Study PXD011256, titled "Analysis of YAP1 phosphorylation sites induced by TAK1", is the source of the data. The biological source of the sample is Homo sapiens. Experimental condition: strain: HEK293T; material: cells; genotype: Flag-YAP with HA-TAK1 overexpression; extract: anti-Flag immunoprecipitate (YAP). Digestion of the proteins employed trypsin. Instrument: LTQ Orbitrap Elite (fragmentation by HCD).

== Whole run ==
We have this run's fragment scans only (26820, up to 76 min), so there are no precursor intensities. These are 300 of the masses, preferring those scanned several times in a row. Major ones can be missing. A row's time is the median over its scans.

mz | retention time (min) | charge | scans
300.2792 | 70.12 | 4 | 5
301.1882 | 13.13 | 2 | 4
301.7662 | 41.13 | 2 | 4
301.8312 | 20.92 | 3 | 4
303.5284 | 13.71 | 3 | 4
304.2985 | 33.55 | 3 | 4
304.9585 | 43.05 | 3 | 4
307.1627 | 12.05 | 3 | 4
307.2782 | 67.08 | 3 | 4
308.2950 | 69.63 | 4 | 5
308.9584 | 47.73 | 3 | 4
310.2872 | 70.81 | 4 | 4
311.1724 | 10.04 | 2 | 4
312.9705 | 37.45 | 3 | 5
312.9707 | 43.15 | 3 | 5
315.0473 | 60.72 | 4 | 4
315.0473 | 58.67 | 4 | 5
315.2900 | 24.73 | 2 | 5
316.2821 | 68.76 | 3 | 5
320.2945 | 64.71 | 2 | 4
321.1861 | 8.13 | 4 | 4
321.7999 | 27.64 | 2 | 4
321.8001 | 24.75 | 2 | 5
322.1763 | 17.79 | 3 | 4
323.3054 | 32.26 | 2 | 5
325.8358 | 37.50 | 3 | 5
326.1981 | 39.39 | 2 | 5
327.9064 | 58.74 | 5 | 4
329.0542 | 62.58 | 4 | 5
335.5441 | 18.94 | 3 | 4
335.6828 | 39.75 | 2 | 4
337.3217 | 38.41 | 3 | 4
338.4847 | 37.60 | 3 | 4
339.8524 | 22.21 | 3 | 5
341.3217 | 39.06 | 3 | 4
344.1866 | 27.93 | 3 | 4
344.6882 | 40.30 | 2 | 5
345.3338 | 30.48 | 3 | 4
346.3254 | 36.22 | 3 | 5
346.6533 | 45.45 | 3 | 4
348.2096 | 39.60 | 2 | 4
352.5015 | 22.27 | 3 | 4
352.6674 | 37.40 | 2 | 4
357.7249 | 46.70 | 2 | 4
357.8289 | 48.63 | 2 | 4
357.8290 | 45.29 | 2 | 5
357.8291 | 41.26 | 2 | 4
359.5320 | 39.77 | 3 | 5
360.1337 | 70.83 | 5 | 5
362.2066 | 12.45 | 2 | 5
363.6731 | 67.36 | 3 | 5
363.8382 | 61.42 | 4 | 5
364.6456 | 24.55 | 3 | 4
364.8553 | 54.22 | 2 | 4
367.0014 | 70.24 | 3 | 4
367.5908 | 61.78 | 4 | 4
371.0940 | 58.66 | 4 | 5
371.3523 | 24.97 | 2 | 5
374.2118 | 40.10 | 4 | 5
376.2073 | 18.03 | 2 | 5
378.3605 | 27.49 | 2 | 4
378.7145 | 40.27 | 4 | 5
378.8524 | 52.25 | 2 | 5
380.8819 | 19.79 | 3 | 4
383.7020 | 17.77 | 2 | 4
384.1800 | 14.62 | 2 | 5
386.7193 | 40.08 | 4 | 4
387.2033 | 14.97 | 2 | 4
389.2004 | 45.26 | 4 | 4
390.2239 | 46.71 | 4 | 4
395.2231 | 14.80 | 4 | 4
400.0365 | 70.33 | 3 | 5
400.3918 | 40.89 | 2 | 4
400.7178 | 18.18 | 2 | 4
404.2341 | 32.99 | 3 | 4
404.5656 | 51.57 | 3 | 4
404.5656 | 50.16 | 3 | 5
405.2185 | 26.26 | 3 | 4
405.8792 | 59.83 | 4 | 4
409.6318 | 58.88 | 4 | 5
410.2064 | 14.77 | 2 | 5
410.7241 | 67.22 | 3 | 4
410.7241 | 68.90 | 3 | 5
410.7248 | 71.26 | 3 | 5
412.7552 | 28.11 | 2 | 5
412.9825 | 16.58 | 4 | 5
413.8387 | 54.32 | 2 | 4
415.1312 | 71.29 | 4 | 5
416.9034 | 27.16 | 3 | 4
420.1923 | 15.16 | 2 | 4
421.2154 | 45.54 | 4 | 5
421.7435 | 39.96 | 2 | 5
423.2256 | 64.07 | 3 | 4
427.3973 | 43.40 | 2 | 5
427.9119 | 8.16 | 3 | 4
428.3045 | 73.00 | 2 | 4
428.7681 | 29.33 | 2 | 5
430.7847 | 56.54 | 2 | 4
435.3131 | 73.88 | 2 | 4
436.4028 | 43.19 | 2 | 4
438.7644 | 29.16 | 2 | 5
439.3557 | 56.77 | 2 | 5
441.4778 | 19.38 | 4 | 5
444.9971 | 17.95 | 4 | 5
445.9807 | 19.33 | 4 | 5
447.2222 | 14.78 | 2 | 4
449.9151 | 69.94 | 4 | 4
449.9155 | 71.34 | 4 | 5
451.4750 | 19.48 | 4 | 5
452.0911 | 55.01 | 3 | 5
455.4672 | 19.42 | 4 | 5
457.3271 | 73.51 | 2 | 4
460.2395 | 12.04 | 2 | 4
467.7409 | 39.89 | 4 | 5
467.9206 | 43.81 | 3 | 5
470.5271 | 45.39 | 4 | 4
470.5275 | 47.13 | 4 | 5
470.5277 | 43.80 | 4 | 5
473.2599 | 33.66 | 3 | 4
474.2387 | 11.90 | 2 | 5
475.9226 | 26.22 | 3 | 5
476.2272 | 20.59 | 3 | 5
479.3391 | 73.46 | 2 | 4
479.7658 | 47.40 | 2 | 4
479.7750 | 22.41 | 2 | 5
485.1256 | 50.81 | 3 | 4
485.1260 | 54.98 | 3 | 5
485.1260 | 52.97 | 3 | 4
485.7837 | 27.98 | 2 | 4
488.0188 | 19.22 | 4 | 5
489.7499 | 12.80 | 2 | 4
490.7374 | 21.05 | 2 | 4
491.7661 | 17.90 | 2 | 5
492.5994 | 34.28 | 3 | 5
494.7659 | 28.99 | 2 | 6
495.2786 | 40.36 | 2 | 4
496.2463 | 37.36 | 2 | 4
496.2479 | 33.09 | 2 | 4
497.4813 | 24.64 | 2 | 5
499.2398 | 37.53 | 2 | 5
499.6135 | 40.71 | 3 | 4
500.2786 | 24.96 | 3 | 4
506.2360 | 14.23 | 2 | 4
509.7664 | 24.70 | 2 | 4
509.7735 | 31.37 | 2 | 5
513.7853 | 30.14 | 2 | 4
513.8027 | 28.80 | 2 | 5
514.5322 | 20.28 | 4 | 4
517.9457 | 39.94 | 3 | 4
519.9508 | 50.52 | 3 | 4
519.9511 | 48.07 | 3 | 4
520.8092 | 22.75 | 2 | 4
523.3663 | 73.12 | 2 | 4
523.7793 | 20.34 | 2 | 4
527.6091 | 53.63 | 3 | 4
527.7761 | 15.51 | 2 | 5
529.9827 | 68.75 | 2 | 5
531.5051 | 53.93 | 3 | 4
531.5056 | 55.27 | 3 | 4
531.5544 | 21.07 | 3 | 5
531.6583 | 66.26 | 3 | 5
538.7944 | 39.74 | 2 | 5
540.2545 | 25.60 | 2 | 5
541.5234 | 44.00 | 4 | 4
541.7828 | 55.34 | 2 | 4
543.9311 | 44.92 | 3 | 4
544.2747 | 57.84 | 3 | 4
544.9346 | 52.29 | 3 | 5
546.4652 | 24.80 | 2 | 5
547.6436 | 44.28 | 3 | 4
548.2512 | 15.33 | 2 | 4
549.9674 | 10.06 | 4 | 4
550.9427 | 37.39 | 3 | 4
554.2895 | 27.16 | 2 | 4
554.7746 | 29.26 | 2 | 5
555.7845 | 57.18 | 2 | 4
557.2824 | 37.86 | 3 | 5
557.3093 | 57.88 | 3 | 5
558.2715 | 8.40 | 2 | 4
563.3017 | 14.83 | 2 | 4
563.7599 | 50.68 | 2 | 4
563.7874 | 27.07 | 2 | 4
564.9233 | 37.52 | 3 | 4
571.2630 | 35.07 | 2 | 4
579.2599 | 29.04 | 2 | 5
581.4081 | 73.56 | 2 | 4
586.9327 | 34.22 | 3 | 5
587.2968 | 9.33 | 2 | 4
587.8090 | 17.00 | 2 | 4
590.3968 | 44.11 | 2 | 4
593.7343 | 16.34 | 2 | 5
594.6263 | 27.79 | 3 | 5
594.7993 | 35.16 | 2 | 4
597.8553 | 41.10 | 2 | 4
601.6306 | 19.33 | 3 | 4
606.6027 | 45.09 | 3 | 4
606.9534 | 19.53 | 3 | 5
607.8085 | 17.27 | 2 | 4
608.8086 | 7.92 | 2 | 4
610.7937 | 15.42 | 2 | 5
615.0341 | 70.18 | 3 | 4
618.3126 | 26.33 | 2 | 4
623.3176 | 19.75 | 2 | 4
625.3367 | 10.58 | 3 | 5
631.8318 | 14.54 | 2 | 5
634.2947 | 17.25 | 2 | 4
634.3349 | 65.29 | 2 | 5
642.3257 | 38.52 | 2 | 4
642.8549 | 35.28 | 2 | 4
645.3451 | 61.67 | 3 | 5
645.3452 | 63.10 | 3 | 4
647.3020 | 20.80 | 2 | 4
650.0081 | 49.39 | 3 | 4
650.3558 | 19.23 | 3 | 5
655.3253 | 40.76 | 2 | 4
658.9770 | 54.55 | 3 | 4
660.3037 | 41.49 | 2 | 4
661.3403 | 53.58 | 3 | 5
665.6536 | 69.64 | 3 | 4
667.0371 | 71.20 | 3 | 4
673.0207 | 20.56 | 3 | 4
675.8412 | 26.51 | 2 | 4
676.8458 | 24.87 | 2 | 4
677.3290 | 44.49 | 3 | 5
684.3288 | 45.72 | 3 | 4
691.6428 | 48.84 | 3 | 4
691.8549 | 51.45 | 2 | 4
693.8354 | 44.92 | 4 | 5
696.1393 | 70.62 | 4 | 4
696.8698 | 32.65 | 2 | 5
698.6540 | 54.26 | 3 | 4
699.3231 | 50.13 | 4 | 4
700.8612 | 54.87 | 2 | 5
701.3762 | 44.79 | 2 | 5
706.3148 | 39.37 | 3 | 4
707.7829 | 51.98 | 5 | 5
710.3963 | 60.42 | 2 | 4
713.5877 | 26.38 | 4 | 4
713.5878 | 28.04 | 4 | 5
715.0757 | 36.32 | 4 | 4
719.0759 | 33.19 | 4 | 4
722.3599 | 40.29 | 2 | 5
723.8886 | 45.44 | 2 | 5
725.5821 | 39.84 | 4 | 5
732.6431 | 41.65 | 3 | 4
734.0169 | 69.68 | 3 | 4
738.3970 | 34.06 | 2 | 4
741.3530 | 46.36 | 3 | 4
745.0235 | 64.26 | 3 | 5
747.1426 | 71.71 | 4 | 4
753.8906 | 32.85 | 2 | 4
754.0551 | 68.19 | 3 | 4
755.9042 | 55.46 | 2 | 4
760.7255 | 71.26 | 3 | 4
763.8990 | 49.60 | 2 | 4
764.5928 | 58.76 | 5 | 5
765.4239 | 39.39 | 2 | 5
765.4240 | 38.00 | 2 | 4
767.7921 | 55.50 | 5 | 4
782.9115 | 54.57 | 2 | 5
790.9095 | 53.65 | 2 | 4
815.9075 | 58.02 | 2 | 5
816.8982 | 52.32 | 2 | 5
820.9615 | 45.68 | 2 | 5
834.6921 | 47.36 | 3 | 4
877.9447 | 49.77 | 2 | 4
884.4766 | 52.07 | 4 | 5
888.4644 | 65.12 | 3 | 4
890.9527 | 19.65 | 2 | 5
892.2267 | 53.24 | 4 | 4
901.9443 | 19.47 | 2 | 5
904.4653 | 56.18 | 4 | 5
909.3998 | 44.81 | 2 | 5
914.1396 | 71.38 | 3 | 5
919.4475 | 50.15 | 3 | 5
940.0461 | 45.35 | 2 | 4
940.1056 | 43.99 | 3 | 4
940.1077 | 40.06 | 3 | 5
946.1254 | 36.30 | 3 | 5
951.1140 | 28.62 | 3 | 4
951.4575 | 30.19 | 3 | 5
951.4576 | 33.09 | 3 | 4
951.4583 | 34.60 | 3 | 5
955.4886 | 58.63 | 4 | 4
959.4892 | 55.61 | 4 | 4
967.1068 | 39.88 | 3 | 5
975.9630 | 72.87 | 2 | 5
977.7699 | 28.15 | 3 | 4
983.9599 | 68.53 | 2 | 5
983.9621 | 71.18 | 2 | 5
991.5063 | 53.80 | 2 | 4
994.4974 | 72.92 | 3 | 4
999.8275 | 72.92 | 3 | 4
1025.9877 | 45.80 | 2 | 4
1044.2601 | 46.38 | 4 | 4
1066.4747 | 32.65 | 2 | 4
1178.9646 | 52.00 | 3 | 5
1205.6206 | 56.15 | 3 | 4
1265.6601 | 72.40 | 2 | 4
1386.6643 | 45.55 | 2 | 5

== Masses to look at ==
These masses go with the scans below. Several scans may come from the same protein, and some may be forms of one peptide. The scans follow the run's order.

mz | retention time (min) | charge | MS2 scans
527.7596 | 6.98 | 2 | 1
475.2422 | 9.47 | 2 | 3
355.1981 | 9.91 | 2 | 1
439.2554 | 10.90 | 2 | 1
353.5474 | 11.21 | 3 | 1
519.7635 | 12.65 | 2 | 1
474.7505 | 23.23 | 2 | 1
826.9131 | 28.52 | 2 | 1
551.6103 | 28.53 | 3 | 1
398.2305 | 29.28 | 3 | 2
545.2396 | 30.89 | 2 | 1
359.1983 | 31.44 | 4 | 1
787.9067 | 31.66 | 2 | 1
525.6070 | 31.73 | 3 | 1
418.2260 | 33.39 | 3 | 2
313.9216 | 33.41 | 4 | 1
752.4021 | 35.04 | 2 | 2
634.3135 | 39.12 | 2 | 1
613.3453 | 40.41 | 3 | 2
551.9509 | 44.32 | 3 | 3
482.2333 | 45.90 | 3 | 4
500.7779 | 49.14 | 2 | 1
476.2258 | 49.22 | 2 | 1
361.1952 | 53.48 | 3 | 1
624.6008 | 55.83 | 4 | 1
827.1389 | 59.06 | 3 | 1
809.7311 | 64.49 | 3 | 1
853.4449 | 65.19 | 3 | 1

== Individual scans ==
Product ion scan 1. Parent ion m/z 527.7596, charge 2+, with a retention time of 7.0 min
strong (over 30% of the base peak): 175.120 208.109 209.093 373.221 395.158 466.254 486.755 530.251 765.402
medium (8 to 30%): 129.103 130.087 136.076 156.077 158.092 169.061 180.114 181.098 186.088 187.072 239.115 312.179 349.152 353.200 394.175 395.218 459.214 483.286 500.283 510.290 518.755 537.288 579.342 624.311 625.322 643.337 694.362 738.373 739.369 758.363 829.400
Ions assigned: 175.12 [y1 +R], 312.18 [y2 +H], 459.21 [y3 +M[Oxidation]], 530.25 [y4 +A], 643.34 [y5 +L], 758.36 [y6 +D], 829.40 [y7 +A], 158.09 [y1-NH3], 395.22 [y3-CH4SO], 466.25 [y4-CH4SO], 694.36 [y6-CH4SO], 765.40 [y7-CH4SO], 208.11 [b2-H2O], 209.09 [b2-NH3], 394.18 [b4-H2O], 395.16 [b4-NH3], 518.76 [prec-H2O++]
Peptide: QPADLAM[Oxidation]HR
P(correct): 0.99
Source protein: Zinc finger protein 668 (ZNF668, Q96K58)

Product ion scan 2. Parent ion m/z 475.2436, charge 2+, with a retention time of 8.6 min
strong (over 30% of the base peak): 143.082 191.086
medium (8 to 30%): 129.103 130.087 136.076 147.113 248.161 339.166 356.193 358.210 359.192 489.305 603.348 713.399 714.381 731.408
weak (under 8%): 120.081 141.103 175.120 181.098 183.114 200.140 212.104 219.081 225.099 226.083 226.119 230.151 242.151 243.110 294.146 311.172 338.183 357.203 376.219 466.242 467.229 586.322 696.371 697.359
Ions assigned: 147.11 [y1 +K], 248.16 [y2 +T], 376.22 [y3 +Q], 489.31 [y4 +L], 603.35 [y5 +N], 731.41 [y6 +Q], 219.08 [b2 +SM], 129.10 [y1-H2O], 130.09 [y1-NH3], 230.15 [y2-H2O], 358.21 [y3-H2O], 359.19 [y3-NH3], 586.32 [y5-NH3], 713.40 [y6-H2O], 714.38 [y6-NH3], 357.20 [y6-H2O++], 191.09 [a2], 466.24 [prec-H2O++], 242.15 [LQ internal], 243.11 [QN internal], 356.19 [QNL internal]
Peptide: SMQNLQTK
P(correct): 0.99
Source protein: DNA topoisomerase I, mitochondrial (TOP1MT, Q969P6)

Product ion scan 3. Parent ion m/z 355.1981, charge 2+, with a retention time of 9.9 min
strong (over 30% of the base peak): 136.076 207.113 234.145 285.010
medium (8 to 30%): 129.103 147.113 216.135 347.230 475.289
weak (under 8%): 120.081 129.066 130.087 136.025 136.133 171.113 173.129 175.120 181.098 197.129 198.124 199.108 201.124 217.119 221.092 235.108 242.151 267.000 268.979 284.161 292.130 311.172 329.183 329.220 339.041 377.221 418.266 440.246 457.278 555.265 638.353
Ions assigned: 147.11 [y1 +K], 234.15 [y2 +S], 347.23 [y3 +L], 418.27 [y4 +A], 475.29 [y5 +G], 638.35 [y6 +Y], 235.11 [b2 +AY], 292.13 [b3 +G], 129.10 [y1-H2O], 130.09 [y1-NH3], 216.14 [y2-H2O], 217.12 [y2-NH3], 329.22 [y3-H2O], 201.12 [y4-NH3++], 457.28 [y5-H2O], 207.11 [a2], 129.07 [GA internal], 221.09 [YG internal], 242.15 [GAL internal], 329.18 [GALS internal], 136.08 [imm. Y]
Peptide: AYGALSK
P(correct): 0.99
Source protein: Zinc finger protein 668 (ZNF668, Q96K58)

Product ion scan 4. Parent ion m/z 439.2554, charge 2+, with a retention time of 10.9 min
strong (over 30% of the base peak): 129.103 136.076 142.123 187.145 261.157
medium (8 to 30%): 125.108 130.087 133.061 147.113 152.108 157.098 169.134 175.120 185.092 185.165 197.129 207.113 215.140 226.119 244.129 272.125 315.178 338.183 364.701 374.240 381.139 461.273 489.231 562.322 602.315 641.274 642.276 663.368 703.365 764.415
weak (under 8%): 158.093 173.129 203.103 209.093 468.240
Ions assigned: 147.11 [y1 +K], 261.16 [y2 +N], 374.24 [y3 +L], 461.27 [y4 +S], 562.32 [y5 +T], 663.37 [y6 +T], 764.42 [y7 +T], 215.14 [b2 +LT], 129.10 [y1-H2O], 130.09 [y1-NH3], 244.13 [y2-NH3], 197.13 [b2-H2O], 187.15 [a2]
Peptide: LTTTSLNK
P(correct): 0.99
Source protein: DNA topoisomerase I, mitochondrial (TOP1MT, Q969P6)

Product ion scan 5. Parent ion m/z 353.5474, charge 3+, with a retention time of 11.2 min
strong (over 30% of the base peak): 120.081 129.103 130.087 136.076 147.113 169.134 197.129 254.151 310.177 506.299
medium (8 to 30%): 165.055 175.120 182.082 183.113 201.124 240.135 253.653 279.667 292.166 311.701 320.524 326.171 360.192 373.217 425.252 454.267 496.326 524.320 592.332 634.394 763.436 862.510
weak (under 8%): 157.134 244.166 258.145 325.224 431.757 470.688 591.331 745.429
Ions assigned: 147.11 [y1 +K], 310.18 [y2 +Y], 506.30 [y4 +PV], 253.65 [y4++], 634.39 [y5 +K], 763.44 [y6 +E], 862.51 [y7 +V], 431.76 [y7++], 320.52 [y8+++ +P], 197.13 [b2 +VP], 129.10 [y1-H2O], 130.09 [y1-NH3], 292.17 [y2-H2O], 745.43 [y6-H2O], 373.22 [y6-H2O++], 169.13 [a2], 240.14 [EK-H2O internal], 258.15 [EK internal], 325.22 [KPV internal], 326.17 [PVE internal], 360.19 [PVY internal], 454.27 [PVEK internal], 136.08 [imm. Y]
Peptide: VPVEKPVYK
P(correct): 0.99
Source protein: DNA topoisomerase I, mitochondrial (TOP1MT, Q969P6)

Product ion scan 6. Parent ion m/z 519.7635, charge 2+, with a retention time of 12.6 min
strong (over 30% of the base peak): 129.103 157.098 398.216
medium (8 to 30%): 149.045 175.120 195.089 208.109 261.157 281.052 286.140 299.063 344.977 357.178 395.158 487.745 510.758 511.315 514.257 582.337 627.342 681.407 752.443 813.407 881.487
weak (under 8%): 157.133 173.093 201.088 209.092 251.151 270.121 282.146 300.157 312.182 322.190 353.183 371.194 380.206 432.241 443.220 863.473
Relative to scan 1, this peptide measures about 15.99 Da lighter. The peaks in common include scan 1's y1 and y2. Shifted by that mass: scan 1's y3 to 443.22, y4 to 514.26, y5 to 627.34, y7 to 813.41.
Ions assigned: 175.12 [y1 +R], 312.18 [y2 +H], 443.22 [y3 +M], 514.26 [y4 +A], 627.34 [y5 +L], 813.41 [y7 +AD], 208.11 [b2-H2O], 209.09 [b2-NH3], 395.16 [b4-NH3], 510.76 [prec-H2O++]
Peptide: QPADLAMHR
P(correct): 0.99
Source protein: Zinc finger protein 668 (ZNF668, Q96K58)

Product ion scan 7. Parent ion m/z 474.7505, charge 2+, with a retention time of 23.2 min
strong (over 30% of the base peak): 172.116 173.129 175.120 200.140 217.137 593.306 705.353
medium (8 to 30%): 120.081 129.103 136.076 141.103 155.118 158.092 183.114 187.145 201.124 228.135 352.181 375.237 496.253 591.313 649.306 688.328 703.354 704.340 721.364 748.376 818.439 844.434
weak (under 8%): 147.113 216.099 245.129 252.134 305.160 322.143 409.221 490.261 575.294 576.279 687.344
Ions assigned: 175.12 [y1 +R], 409.22 [y3 +SF], 496.25 [y4 +S], 593.31 [y5 +P], 721.36 [y6 +Q], 228.14 [b2 +NI], 158.09 [y1-NH3], 305.16 [y2-NH3], 575.29 [y5-H2O], 576.28 [y5-NH3], 703.35 [y6-H2O], 704.34 [y6-NH3], 352.18 [y6-H2O++], 200.14 [a2], 322.14 [SSF internal], 120.08 [imm. F]
Peptide: NIQPSSFR
P(correct): 0.99
Source protein: ATPase family gene 2 protein homolog B (AFG2B, Q9BVQ7)

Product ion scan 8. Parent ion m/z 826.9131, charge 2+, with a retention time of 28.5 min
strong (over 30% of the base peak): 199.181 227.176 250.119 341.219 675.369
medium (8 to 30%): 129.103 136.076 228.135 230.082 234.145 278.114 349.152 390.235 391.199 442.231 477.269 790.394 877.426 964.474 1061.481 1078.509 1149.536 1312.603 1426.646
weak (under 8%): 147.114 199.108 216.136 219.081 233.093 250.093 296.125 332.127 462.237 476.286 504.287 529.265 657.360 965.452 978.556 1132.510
Ions assigned: 147.11 [y1 +K], 234.15 [y2 +S], 390.24 [y4 +GV], 477.27 [y5 +S], 675.37 [y7 +PT], 790.39 [y8 +D], 877.43 [y9 +S], 1078.51 [y11 +NS], 1149.54 [y12 +A], 1312.60 [y13 +Y], 1426.65 [y14 +N], 227.18 [b2 +II], 341.22 [b3 +N], 504.29 [b4 +Y], 129.10 [y1-H2O], 216.14 [y2-H2O], 657.36 [y7-H2O], 1061.48 [y11-NH3], 1132.51 [y12-NH3], 199.18 [a2], 476.29 [a4], 199.11 [PT internal], 228.14 [IN internal], 250.12 [NY-CO internal], 278.11 [NY internal], 349.15 [NYA internal], 391.20 [INY internal], 442.23 [PTSGV internal], 462.24 [INYA internal], 529.27 [PTSGVS internal], 136.08 [imm. Y]
Peptide: IINYANSSDPTSGVSK
P(correct): 0.99
Source protein: Tigger transposable element-derived protein 2 (TIGD2, Q4W5G0)

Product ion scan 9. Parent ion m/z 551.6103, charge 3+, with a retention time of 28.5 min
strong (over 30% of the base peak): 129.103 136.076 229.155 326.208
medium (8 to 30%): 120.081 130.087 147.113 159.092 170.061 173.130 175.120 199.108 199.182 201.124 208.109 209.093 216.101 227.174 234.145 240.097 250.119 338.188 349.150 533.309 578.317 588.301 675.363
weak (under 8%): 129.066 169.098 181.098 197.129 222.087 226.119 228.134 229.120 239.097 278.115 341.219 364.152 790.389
The same neutral mass as scan 8, in a different charge state and at about the same time. Recurring here: that scan's b2, b3, y1, y2, y7 and y8.
Ions assigned: 147.11 [y1 +K], 234.15 [y2 +S], 578.32 [y6], 675.36 [y7 +P], 338.19 [y7++], 790.39 [y8 +D], 227.17 [b2 +II], 341.22 [b3 +N], 129.10 [y1-H2O], 130.09 [y1-NH3], 199.18 [a2], 349.15 [NYA internal], 136.08 [imm. Y]
Peptide: IINYANSSDPTSGVSK
P(correct): 0.90
Source protein: Tigger transposable element-derived protein 2 (TIGD2, Q4W5G0)

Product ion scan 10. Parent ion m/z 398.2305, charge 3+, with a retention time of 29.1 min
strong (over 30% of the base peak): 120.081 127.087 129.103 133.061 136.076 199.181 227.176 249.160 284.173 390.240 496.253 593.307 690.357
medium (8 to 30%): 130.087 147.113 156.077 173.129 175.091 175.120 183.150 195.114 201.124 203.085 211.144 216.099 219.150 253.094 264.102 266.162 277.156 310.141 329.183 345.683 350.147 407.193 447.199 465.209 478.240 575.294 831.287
Ions assigned: 147.11 [y1 +K], 284.17 [y2 +H], 496.25 [y4 +PD], 593.31 [y5 +P], 690.36 [y6 +P], 345.68 [y6++], 227.18 [b2 +II], 390.24 [b3 +Y], 129.10 [y1-H2O], 130.09 [y1-NH3], 266.16 [y2-H2O], 478.24 [y4-H2O], 575.29 [y5-H2O], 199.18 [a2], 183.15 [IP-CO internal], 195.11 [PP internal], 211.14 [IP internal], 249.16 [IY-CO internal], 253.09 [DH internal], 277.16 [IY internal], 310.14 [PPD internal], 350.15 [PDH internal], 407.19 [PPPD internal], 447.20 [PPDH internal], 136.08 [imm. Y]
Peptide: IIYIPPPDHK
P(correct): 0.99
Source protein: ATPase family gene 2 protein homolog B (AFG2B, Q9BVQ7)

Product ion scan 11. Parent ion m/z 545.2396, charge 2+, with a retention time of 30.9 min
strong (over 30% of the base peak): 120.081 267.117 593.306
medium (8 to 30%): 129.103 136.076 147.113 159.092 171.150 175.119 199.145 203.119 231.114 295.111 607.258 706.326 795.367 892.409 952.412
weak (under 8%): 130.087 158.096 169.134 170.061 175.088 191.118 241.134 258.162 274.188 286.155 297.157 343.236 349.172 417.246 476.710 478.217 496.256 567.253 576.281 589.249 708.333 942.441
Ions assigned: 175.12 [y1 +R], 496.26 [y4 +SSF], 593.31 [y5 +P], 297.16 [y5++], 708.33 [y6 +D], 795.37 [y7 +S], 942.44 [y8 +F], 295.11 [b2 +M[Oxidation]F], 576.28 [y5-NH3], 231.11 [b2-CH4SO], 267.12 [a2], 120.08 [imm. F]
Peptide: M[Oxidation]FSDPSSFR
P(correct): 0.99
Source protein: Zinc finger protein 668 (ZNF668, Q96K58)

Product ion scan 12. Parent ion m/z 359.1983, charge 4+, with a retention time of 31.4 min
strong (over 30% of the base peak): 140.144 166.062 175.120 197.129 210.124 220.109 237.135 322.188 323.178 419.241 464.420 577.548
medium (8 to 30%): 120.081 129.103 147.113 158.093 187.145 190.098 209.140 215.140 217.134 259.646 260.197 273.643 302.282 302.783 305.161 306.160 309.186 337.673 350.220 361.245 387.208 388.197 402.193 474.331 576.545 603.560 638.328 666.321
Ions assigned: 175.12 [y1 +R], 322.19 [y2 +F], 419.24 [y3 +P], 210.12 [y3++], 237.14 [b2 +VH], 350.22 [b3 +L], 323.18 [b6++ +ASH], 387.21 [b8++ +AG], 158.09 [y1-NH3], 305.16 [y2-NH3], 209.14 [a2], 120.08 [imm. F]
Peptide: VHLASHAGELPFR
P(correct): 0.99
Source protein: Zinc finger protein 668 (ZNF668, Q96K58)

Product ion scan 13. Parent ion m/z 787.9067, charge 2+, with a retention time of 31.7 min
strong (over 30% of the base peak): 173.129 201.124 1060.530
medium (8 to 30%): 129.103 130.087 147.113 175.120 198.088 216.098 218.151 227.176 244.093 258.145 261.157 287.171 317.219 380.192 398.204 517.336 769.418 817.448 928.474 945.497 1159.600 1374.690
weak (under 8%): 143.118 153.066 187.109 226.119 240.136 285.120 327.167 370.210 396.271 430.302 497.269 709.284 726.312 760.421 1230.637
Ions assigned: 147.11 [y1 +K], 218.15 [y2 +A], 317.22 [y3 +V], 430.30 [y4 +I], 517.34 [y5 +S], 760.42 [y7 +NE], 817.45 [y8 +G], 945.50 [y9 +Q], 1060.53 [y10 +D], 1159.60 [y11 +V], 1230.64 [y12 +A], 1374.69 [y14 +GS], 201.12 [b2 +SI], 258.15 [b3 +G], 129.10 [y1-H2O], 130.09 [y1-NH3], 928.47 [y9-NH3], 240.14 [b3-H2O], 327.17 [b4-H2O], 398.20 [b5-H2O], 497.27 [b6-H2O], 173.13 [a2], 198.09 [GSA-H2O internal], 216.10 [GSA internal], 244.09 [DQ internal]
Peptide: SIGSAVDQGNESIVAK
P(correct): 0.99
Source protein: Rac GTPase-activating protein 1 (RACGAP1, Q9H0H5)

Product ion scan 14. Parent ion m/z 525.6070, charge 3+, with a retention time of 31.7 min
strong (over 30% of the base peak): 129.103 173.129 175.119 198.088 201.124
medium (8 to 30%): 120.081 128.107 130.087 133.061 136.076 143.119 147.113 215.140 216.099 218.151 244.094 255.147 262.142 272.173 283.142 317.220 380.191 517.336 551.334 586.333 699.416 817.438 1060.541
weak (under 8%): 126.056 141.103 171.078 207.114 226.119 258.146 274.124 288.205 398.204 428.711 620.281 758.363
Same neutral mass as scan 13, at another charge and at about the same time. The peaks in common include scan 13's b2, b3, y1, y2, y3, y5 and y8.
Ions assigned: 147.11 [y1 +K], 218.15 [y2 +A], 317.22 [y3 +V], 517.34 [y5 +SI], 817.44 [y8 +GNE], 201.12 [b2 +SI], 258.15 [b3 +G], 758.36 [b8], 129.10 [y1-H2O], 130.09 [y1-NH3], 398.20 [b5-H2O], 173.13 [a2], 198.09 [GSA-H2O internal], 216.10 [GSA internal], 244.09 [DQ internal]
Peptide: SIGSAVDQGNESIVAK
P(correct): 0.99
Source protein: Rac GTPase-activating protein 1 (RACGAP1, Q9H0H5)

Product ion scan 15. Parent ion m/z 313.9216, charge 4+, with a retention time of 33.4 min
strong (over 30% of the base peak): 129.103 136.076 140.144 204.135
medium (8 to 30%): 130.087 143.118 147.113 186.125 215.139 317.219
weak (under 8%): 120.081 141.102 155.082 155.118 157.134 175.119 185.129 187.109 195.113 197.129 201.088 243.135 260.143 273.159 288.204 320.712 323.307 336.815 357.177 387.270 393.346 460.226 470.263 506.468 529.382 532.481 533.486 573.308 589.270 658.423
Ions assigned: 147.11 [y1 +K], 204.14 [y2 +G], 317.22 [y3 +L], 260.14 [b2 +MK], 573.31 [b5 +EIA], 129.10 [y1-H2O], 130.09 [y1-NH3], 186.13 [y2-H2O], 187.11 [y2-NH3], 157.13 [IA-CO internal], 185.13 [IA internal], 201.09 [AE internal], 215.14 [EI-CO internal], 243.14 [EI internal], 136.08 [imm. Y]
Peptide: MKEIAEAYLGK
P(correct): 0.99
Source protein: Heat shock cognate 71 kDa protein (HSPA8, P11142)

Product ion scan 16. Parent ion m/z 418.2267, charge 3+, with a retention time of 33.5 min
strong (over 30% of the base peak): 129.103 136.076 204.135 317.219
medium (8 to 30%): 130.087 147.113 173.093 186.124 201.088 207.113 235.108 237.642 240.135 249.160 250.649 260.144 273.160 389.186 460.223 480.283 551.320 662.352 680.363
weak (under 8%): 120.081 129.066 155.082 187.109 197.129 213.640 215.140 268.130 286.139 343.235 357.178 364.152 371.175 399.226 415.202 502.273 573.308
Same neutral mass as scan 15, at another charge and at about the same time. The peaks in common include that scan's b2, b5, y1, y2 and y3.
Ions assigned: 147.11 [y1 +K], 204.14 [y2 +G], 317.22 [y3 +L], 480.28 [y4 +Y], 551.32 [y5 +A], 680.36 [y6 +E], 260.14 [b2 +MK], 389.19 [b3 +E], 502.27 [b4 +I], 573.31 [b5 +A], 129.10 [y1-H2O], 130.09 [y1-NH3], 186.12 [y2-H2O], 187.11 [y2-NH3], 662.35 [y6-H2O], 371.18 [b3-H2O], 173.09 [AE-CO internal], 201.09 [AE internal], 207.11 [AY-CO internal], 235.11 [AY internal], 364.15 [EAY internal], 136.08 [imm. Y]
Peptide: MKEIAEAYLGK
P(correct): 0.99
Source protein: Heat shock cognate 71 kDa protein (HSPA8, P11142)

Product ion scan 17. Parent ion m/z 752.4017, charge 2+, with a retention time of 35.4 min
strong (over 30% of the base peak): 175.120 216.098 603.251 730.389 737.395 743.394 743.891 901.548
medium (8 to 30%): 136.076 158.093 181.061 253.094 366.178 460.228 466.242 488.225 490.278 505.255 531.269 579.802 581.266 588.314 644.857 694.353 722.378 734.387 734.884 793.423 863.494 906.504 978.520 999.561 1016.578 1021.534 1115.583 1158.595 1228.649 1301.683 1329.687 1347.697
Ions assigned: none
Peptide: unassigned

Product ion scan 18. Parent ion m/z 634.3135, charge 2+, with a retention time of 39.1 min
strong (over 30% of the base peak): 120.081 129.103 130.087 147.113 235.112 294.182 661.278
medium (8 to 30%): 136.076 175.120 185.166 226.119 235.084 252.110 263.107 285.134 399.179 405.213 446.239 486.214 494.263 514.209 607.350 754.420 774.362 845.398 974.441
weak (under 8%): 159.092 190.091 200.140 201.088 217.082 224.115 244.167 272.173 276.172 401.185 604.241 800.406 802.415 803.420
Ions assigned: 147.11 [y1 +K], 294.18 [y2 +F], 494.26 [y4 +AE], 607.35 [y5 +I], 754.42 [y6 +F], 446.24 [y7++ +H], 263.11 [b2 +M[Dioxidation]V], 514.21 [b4 +NH], 661.28 [b5 +F], 774.36 [b6 +I], 845.40 [b7 +A], 974.44 [b8 +E], 129.10 [y1-H2O], 130.09 [y1-NH3], 276.17 [y2-H2O], 405.21 [y3-H2O], 235.11 [a2], 486.21 [a4], 201.09 [AE internal], 224.12 [NH-CO internal], 252.11 [NH internal], 285.13 [HF internal], 399.18 [NHF internal], 120.08 [imm. F]
Peptide: M[Dioxidation]VNHFIAEFK
P(correct): 0.85
Source protein: Heat shock cognate 71 kDa protein (HSPA8, P11142)

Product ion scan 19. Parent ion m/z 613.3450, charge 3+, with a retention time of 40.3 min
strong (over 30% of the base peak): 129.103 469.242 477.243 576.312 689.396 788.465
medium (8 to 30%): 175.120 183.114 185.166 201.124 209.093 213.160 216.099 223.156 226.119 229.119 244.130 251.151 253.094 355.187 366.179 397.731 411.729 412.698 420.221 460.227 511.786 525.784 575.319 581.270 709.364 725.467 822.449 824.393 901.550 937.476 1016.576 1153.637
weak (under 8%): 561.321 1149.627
Ions assigned: 175.12 [y1 +R], 420.22 [y4 +GST], 477.24 [y5 +G], 576.31 [y6 +V], 689.40 [y7 +L], 788.47 [y8 +V], 901.55 [y9 +I], 1016.58 [y10 +D], 1153.64 [y11 +H], 229.12 [b2 +LD], 822.45 [b7], 411.73 [b7++], 937.48 [b8 +D], 469.24 [b8++], 525.78 [b9++ +I], 1149.63 [b10 +V], 575.32 [b10++], 201.12 [a2], 185.17 [IV-CO internal], 213.16 [IV internal], 216.10 [SQ internal], 223.16 [IH-CO internal], 244.13 [DK internal], 251.15 [IH internal], 253.09 [HD internal], 366.18 [IHD internal]
Peptide: LDKSQIHDIVLVGGSTR
P(correct): 0.99
Source protein: Heat shock cognate 71 kDa protein (HSPA8, P11142)

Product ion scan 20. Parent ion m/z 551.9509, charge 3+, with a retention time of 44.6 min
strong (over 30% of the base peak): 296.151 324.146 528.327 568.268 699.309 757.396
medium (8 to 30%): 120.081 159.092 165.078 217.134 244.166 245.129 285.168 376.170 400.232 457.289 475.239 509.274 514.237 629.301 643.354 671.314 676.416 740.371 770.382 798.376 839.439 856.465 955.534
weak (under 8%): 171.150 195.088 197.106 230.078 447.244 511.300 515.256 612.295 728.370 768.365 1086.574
Ions assigned: 244.17 [y2 +PK], 457.29 [y4 +GR], 528.33 [y5 +A], 643.35 [y6 +D], 757.40 [y7 +N], 856.47 [y8 +V], 955.53 [y9 +V], 1086.57 [y10 +M], 324.15 [b2 +HW], 568.27 [b4 +PF], 699.31 [b5 +M], 798.38 [b6 +V], 511.30 [y5-NH3], 740.37 [y7-NH3], 839.44 [y8-NH3], 296.15 [a2], 671.31 [a5], 770.38 [a6], 217.13 [PF-CO internal], 230.08 [ND internal], 245.13 [PF internal], 285.17 [AGR internal], 376.17 [PFM internal], 475.24 [PFMV internal], 120.08 [imm. F], 159.09 [imm. W]
Peptide: HWPFMVVNDAGRPK
P(correct): 0.99
Source protein: Heat shock cognate 71 kDa protein (HSPA8, P11142)

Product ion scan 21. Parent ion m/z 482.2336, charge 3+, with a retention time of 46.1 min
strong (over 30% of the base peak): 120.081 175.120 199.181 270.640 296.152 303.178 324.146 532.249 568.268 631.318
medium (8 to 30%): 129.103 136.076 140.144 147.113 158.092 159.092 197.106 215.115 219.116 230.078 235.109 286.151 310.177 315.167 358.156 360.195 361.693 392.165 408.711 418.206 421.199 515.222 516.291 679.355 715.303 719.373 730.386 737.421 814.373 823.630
Ions assigned: 175.12 [y1 +R], 303.18 [y3 +AG], 418.21 [y4 +D], 532.25 [y5 +N], 631.32 [y6 +V], 730.39 [y7 +V], 324.15 [b2 +HW], 421.20 [b3 +P], 568.27 [b4 +F], 715.30 [b5 +M[Oxidation]], 358.16 [b5++], 814.37 [b6 +V], 158.09 [y1-NH3], 215.12 [y2-NH3], 286.15 [y3-NH3], 515.22 [y5-NH3], 296.15 [a2], 230.08 [ND internal], 392.17 [PFM[Oxidation] internal], 120.08 [imm. F], 159.09 [imm. W]
Peptide: HWPFM[Oxidation]VVNDAGR
P(correct): 0.99
Source protein: Heat shock cognate 71 kDa protein (HSPA8, P11142)

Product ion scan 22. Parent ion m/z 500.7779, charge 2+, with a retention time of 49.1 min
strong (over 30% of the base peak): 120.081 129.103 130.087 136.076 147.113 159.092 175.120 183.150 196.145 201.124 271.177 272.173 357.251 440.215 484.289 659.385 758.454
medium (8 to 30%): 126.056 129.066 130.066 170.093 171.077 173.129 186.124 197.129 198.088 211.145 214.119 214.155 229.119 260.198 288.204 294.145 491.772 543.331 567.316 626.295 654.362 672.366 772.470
Ions assigned: 147.11 [y1 +K], 260.20 [y2 +L], 357.25 [y3 +P], 543.33 [y4 +W], 129.10 [y1-H2O], 130.09 [y1-NH3], 654.36 [y5-H2O], 198.09 [b2-H2O], 440.22 [b4-H2O], 626.30 [b5-H2O], 491.77 [prec-H2O++], 159.09 [imm. W]
Peptide: QSIEWPLK
P(correct): 0.99
Source protein: ATPase family gene 2 protein homolog B (AFG2B, Q9BVQ7)

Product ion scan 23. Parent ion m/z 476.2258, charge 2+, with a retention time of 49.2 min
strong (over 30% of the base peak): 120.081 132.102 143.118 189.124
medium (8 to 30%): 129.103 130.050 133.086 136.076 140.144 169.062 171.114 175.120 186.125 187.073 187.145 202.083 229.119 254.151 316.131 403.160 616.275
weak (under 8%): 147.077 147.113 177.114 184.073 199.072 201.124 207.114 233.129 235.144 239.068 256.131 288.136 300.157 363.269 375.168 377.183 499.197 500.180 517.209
Ions assigned: 132.10 [y1 +I], 189.12 [y2 +G], 187.07 [b2 +EG], 171.11 [y2-H2O], 300.16 [y3-H2O], 169.06 [b2-H2O], 316.13 [b3-H2O], 403.16 [b4-H2O], 517.21 [b5-H2O], 616.28 [b6-H2O], 184.07 [SN-H2O internal], 201.12 [VE-CO internal], 202.08 [SN internal], 229.12 [VE internal], 120.08 [imm. F]
Peptide: EGFSNVEGI
P(correct): 0.90
Source protein: ATPase family gene 2 protein homolog B (AFG2B, Q9BVQ7)

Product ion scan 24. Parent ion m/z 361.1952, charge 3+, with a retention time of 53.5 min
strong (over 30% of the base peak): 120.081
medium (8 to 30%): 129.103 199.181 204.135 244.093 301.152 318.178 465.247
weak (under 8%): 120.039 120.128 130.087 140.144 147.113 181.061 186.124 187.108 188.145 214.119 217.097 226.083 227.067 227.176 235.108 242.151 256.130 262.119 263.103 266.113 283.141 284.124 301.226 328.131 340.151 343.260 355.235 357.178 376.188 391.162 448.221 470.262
Ions assigned: 147.11 [y1 +K], 204.14 [y2 +G], 318.18 [y3 +N], 465.25 [y4 +F], 227.18 [b2 +LL], 355.24 [b3 +Q], 470.26 [b4 +D], 129.10 [y1-H2O], 130.09 [y1-NH3], 186.12 [y2-H2O], 187.11 [y2-NH3], 301.15 [y3-NH3], 448.22 [y4-NH3], 199.18 [a2], 235.11 [DF-CO internal], 242.15 [LQ internal], 244.09 [QD internal], 262.12 [FN internal], 263.10 [DF internal], 357.18 [LQD internal], 391.16 [QDF internal], 120.08 [imm. F]
Peptide: LLQDFFNGK
P(correct): 0.99
Source protein: Heat shock cognate 71 kDa protein (HSPA8, P11142) (or a close relative)

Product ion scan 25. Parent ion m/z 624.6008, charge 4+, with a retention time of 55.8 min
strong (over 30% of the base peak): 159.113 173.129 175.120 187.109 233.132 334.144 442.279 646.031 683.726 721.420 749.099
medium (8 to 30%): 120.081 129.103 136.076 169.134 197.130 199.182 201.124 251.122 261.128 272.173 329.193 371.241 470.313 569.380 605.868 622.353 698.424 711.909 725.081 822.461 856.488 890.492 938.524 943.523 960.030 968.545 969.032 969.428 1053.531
Ions assigned: 175.12 [y1 +R], 329.19 [y3 +PG], 442.28 [y8++], 605.87 [y11++ +VLD], 711.91 [y13++ +PD], 622.35 [y17+++], 968.55 [y18++ +A], 646.03 [y18+++], 683.73 [y19+++ +I], 721.42 [y20+++ +I], 187.11 [b2 +SV], 334.14 [b3 +M[Oxidation]], 960.03 [y18-NH3++], 159.11 [a2], 233.13 [M[Oxidation]I-CO internal], 261.13 [M[Oxidation]I internal]
Peptide: SVM[Oxidation]IIAATNRPDVLDTALLRPGR
P(correct): 0.90
Source protein: ATPase family gene 2 protein homolog B (AFG2B, Q9BVQ7)

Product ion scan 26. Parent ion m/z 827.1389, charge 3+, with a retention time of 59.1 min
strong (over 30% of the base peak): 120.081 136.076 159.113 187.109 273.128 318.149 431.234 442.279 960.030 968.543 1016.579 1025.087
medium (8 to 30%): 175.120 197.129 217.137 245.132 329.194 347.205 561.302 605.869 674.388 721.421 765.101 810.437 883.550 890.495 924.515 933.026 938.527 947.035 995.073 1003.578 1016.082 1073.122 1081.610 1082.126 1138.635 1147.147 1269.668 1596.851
Against scan 25, this peptide measures about 15.98 Da lighter. The peaks in common include scan 25's b2, y1, y3, y8++, y11++, y18++ and y20+++.
Ions assigned: 175.12 [y1 +R], 329.19 [y3 +PG], 883.55 [y8], 442.28 [y8++], 605.87 [y11++ +VLD], 933.03 [y17++], 968.54 [y18++ +A], 1025.09 [y19++ +I], 721.42 [y20+++ +I], 1147.15 [y21++ +M], 765.10 [y21+++], 187.11 [b2 +SV], 318.15 [b3 +M], 431.23 [b4 +I], 1269.67 [b12], 1596.85 [b15 +VLD], 924.52 [y17-NH3++], 960.03 [y18-NH3++], 1016.08 [y19-H2O++], 1016.58 [y19-NH3++], 1073.12 [y20-NH3++], 1138.64 [y21-NH3++], 159.11 [a2], 217.14 [MI-CO internal], 245.13 [MI internal]
Peptide: SVMIIAATNRPDVLDTALLRPGR
P(correct): 0.90
Source protein: ATPase family gene 2 protein homolog B (AFG2B, Q9BVQ7)

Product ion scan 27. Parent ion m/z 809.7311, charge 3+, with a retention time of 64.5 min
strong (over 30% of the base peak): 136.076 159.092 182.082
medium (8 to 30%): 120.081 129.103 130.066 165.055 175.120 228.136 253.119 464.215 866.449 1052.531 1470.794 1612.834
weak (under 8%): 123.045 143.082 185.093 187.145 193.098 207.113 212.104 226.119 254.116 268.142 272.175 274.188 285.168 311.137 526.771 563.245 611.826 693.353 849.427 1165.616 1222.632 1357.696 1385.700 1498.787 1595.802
Ions assigned: none
Peptide: not identified

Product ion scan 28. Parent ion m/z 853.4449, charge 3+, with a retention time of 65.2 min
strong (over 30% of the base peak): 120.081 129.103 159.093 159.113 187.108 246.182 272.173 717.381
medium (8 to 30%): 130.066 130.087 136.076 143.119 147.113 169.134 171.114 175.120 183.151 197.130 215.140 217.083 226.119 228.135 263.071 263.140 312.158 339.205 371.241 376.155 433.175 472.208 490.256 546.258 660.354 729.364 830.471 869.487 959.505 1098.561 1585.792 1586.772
Ions assigned: 147.11 [y1 +K], 246.18 [y2 +V], 490.26 [y4 +ED], 660.35 [y6 +GL], 717.38 [y7 +G], 830.47 [y8 +I], 959.51 [y9 +E], 1585.79 [y14], 187.11 [b2 +SV], 129.10 [y1-H2O], 130.09 [y1-NH3], 339.21 [b4-H2O], 159.11 [a2], 143.12 [IG-CO internal], 169.13 [PV-CO internal], 171.11 [IG internal], 197.13 [PV internal], 228.14 [IGG internal], 263.07 [M[Oxidation]D internal], 312.16 [PVD internal], 376.16 [LM[Oxidation]D internal], 433.18 [GLM[Oxidation]D internal], 159.09 [imm. W]
Peptide: SVIGLM[Oxidation]DIKPVDWEEIGGLEDVK
P(correct): 0.90
Source protein: ATPase family gene 2 protein homolog B (AFG2B, Q9BVQ7)

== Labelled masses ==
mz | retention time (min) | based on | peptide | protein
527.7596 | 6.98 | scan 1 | QPADLAM[Oxidation]HR | ZNF668
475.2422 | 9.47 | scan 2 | SMQNLQTK | TOP1MT
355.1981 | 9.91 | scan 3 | AYGALSK | ZNF668
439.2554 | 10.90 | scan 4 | LTTTSLNK | TOP1MT
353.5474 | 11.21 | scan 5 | VPVEKPVYK | TOP1MT
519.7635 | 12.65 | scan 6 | QPADLAMHR | ZNF668
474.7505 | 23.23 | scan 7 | NIQPSSFR | AFG2B
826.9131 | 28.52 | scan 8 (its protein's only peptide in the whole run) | IINYANSSDPTSGVSK | TIGD2 (rests on one peptide)
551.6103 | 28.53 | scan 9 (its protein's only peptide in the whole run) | IINYANSSDPTSGVSK | TIGD2 (rests on one peptide)
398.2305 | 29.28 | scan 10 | IIYIPPPDHK | AFG2B
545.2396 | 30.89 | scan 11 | M[Oxidation]FSDPSSFR | ZNF668
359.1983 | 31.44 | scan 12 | VHLASHAGELPFR | ZNF668
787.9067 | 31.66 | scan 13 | SIGSAVDQGNESIVAK | RACGAP1
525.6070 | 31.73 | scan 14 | SIGSAVDQGNESIVAK | RACGAP1
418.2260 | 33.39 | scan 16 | MKEIAEAYLGK | HSPA8
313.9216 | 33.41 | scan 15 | MKEIAEAYLGK | HSPA8
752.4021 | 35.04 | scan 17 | unknown | -
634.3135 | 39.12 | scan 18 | M[Dioxidation]VNHFIAEFK | HSPA8
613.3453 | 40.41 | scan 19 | LDKSQIHDIVLVGGSTR | HSPA8
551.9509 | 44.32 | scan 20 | HWPFMVVNDAGRPK | HSPA8
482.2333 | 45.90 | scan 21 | HWPFM[Oxidation]VVNDAGR | HSPA8
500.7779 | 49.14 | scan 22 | QSIEWPLK | AFG2B
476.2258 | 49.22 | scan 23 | EGFSNVEGI | AFG2B
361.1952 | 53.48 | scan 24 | LLQDFFNGK | HSPA8 (or a close relative)
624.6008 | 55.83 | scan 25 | SVM[Oxidation]IIAATNRPDVLDTALLRPGR | AFG2B
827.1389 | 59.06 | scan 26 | SVMIIAATNRPDVLDTALLRPGR | AFG2B
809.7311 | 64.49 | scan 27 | unknown | -
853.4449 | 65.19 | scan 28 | SVIGLM[Oxidation]DIKPVDWEEIGGLEDVK | AFG2B

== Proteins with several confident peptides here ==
- Scans 1, 3, 6, 11 and 12: 4 peptides of Zinc finger protein 668 (ZNF668, Q96K58). These scans cover residues 129-141, 148-154, 288-296 and 319-327 of its 619 residues.
- Scans 2, 4 and 5: 3 peptides of DNA topoisomerase I, mitochondrial (TOP1MT, Q969P6). These scans cover residues 377-385, 404-411 and 479-486 of its 601 residues.
- Scans 7, 10, 22, 23, 25, 26 and 28: 6 peptides of ATPase family gene 2 protein homolog B (AFG2B, Q9BVQ7). These scans cover residues 443-473, 478-485, 621-643, 647-656 and 745-753 of its 753 residues.
- Scans 15, 16, 18, 19, 20, 21 and 24: 6 peptides of Heat shock cognate 71 kDa protein (HSPA8, P11142). These scans cover residues 89-102, 127-137, 237-246, 326-342 and 349-357 of its 646 residues. 1 of the peptides could also come from a close relative.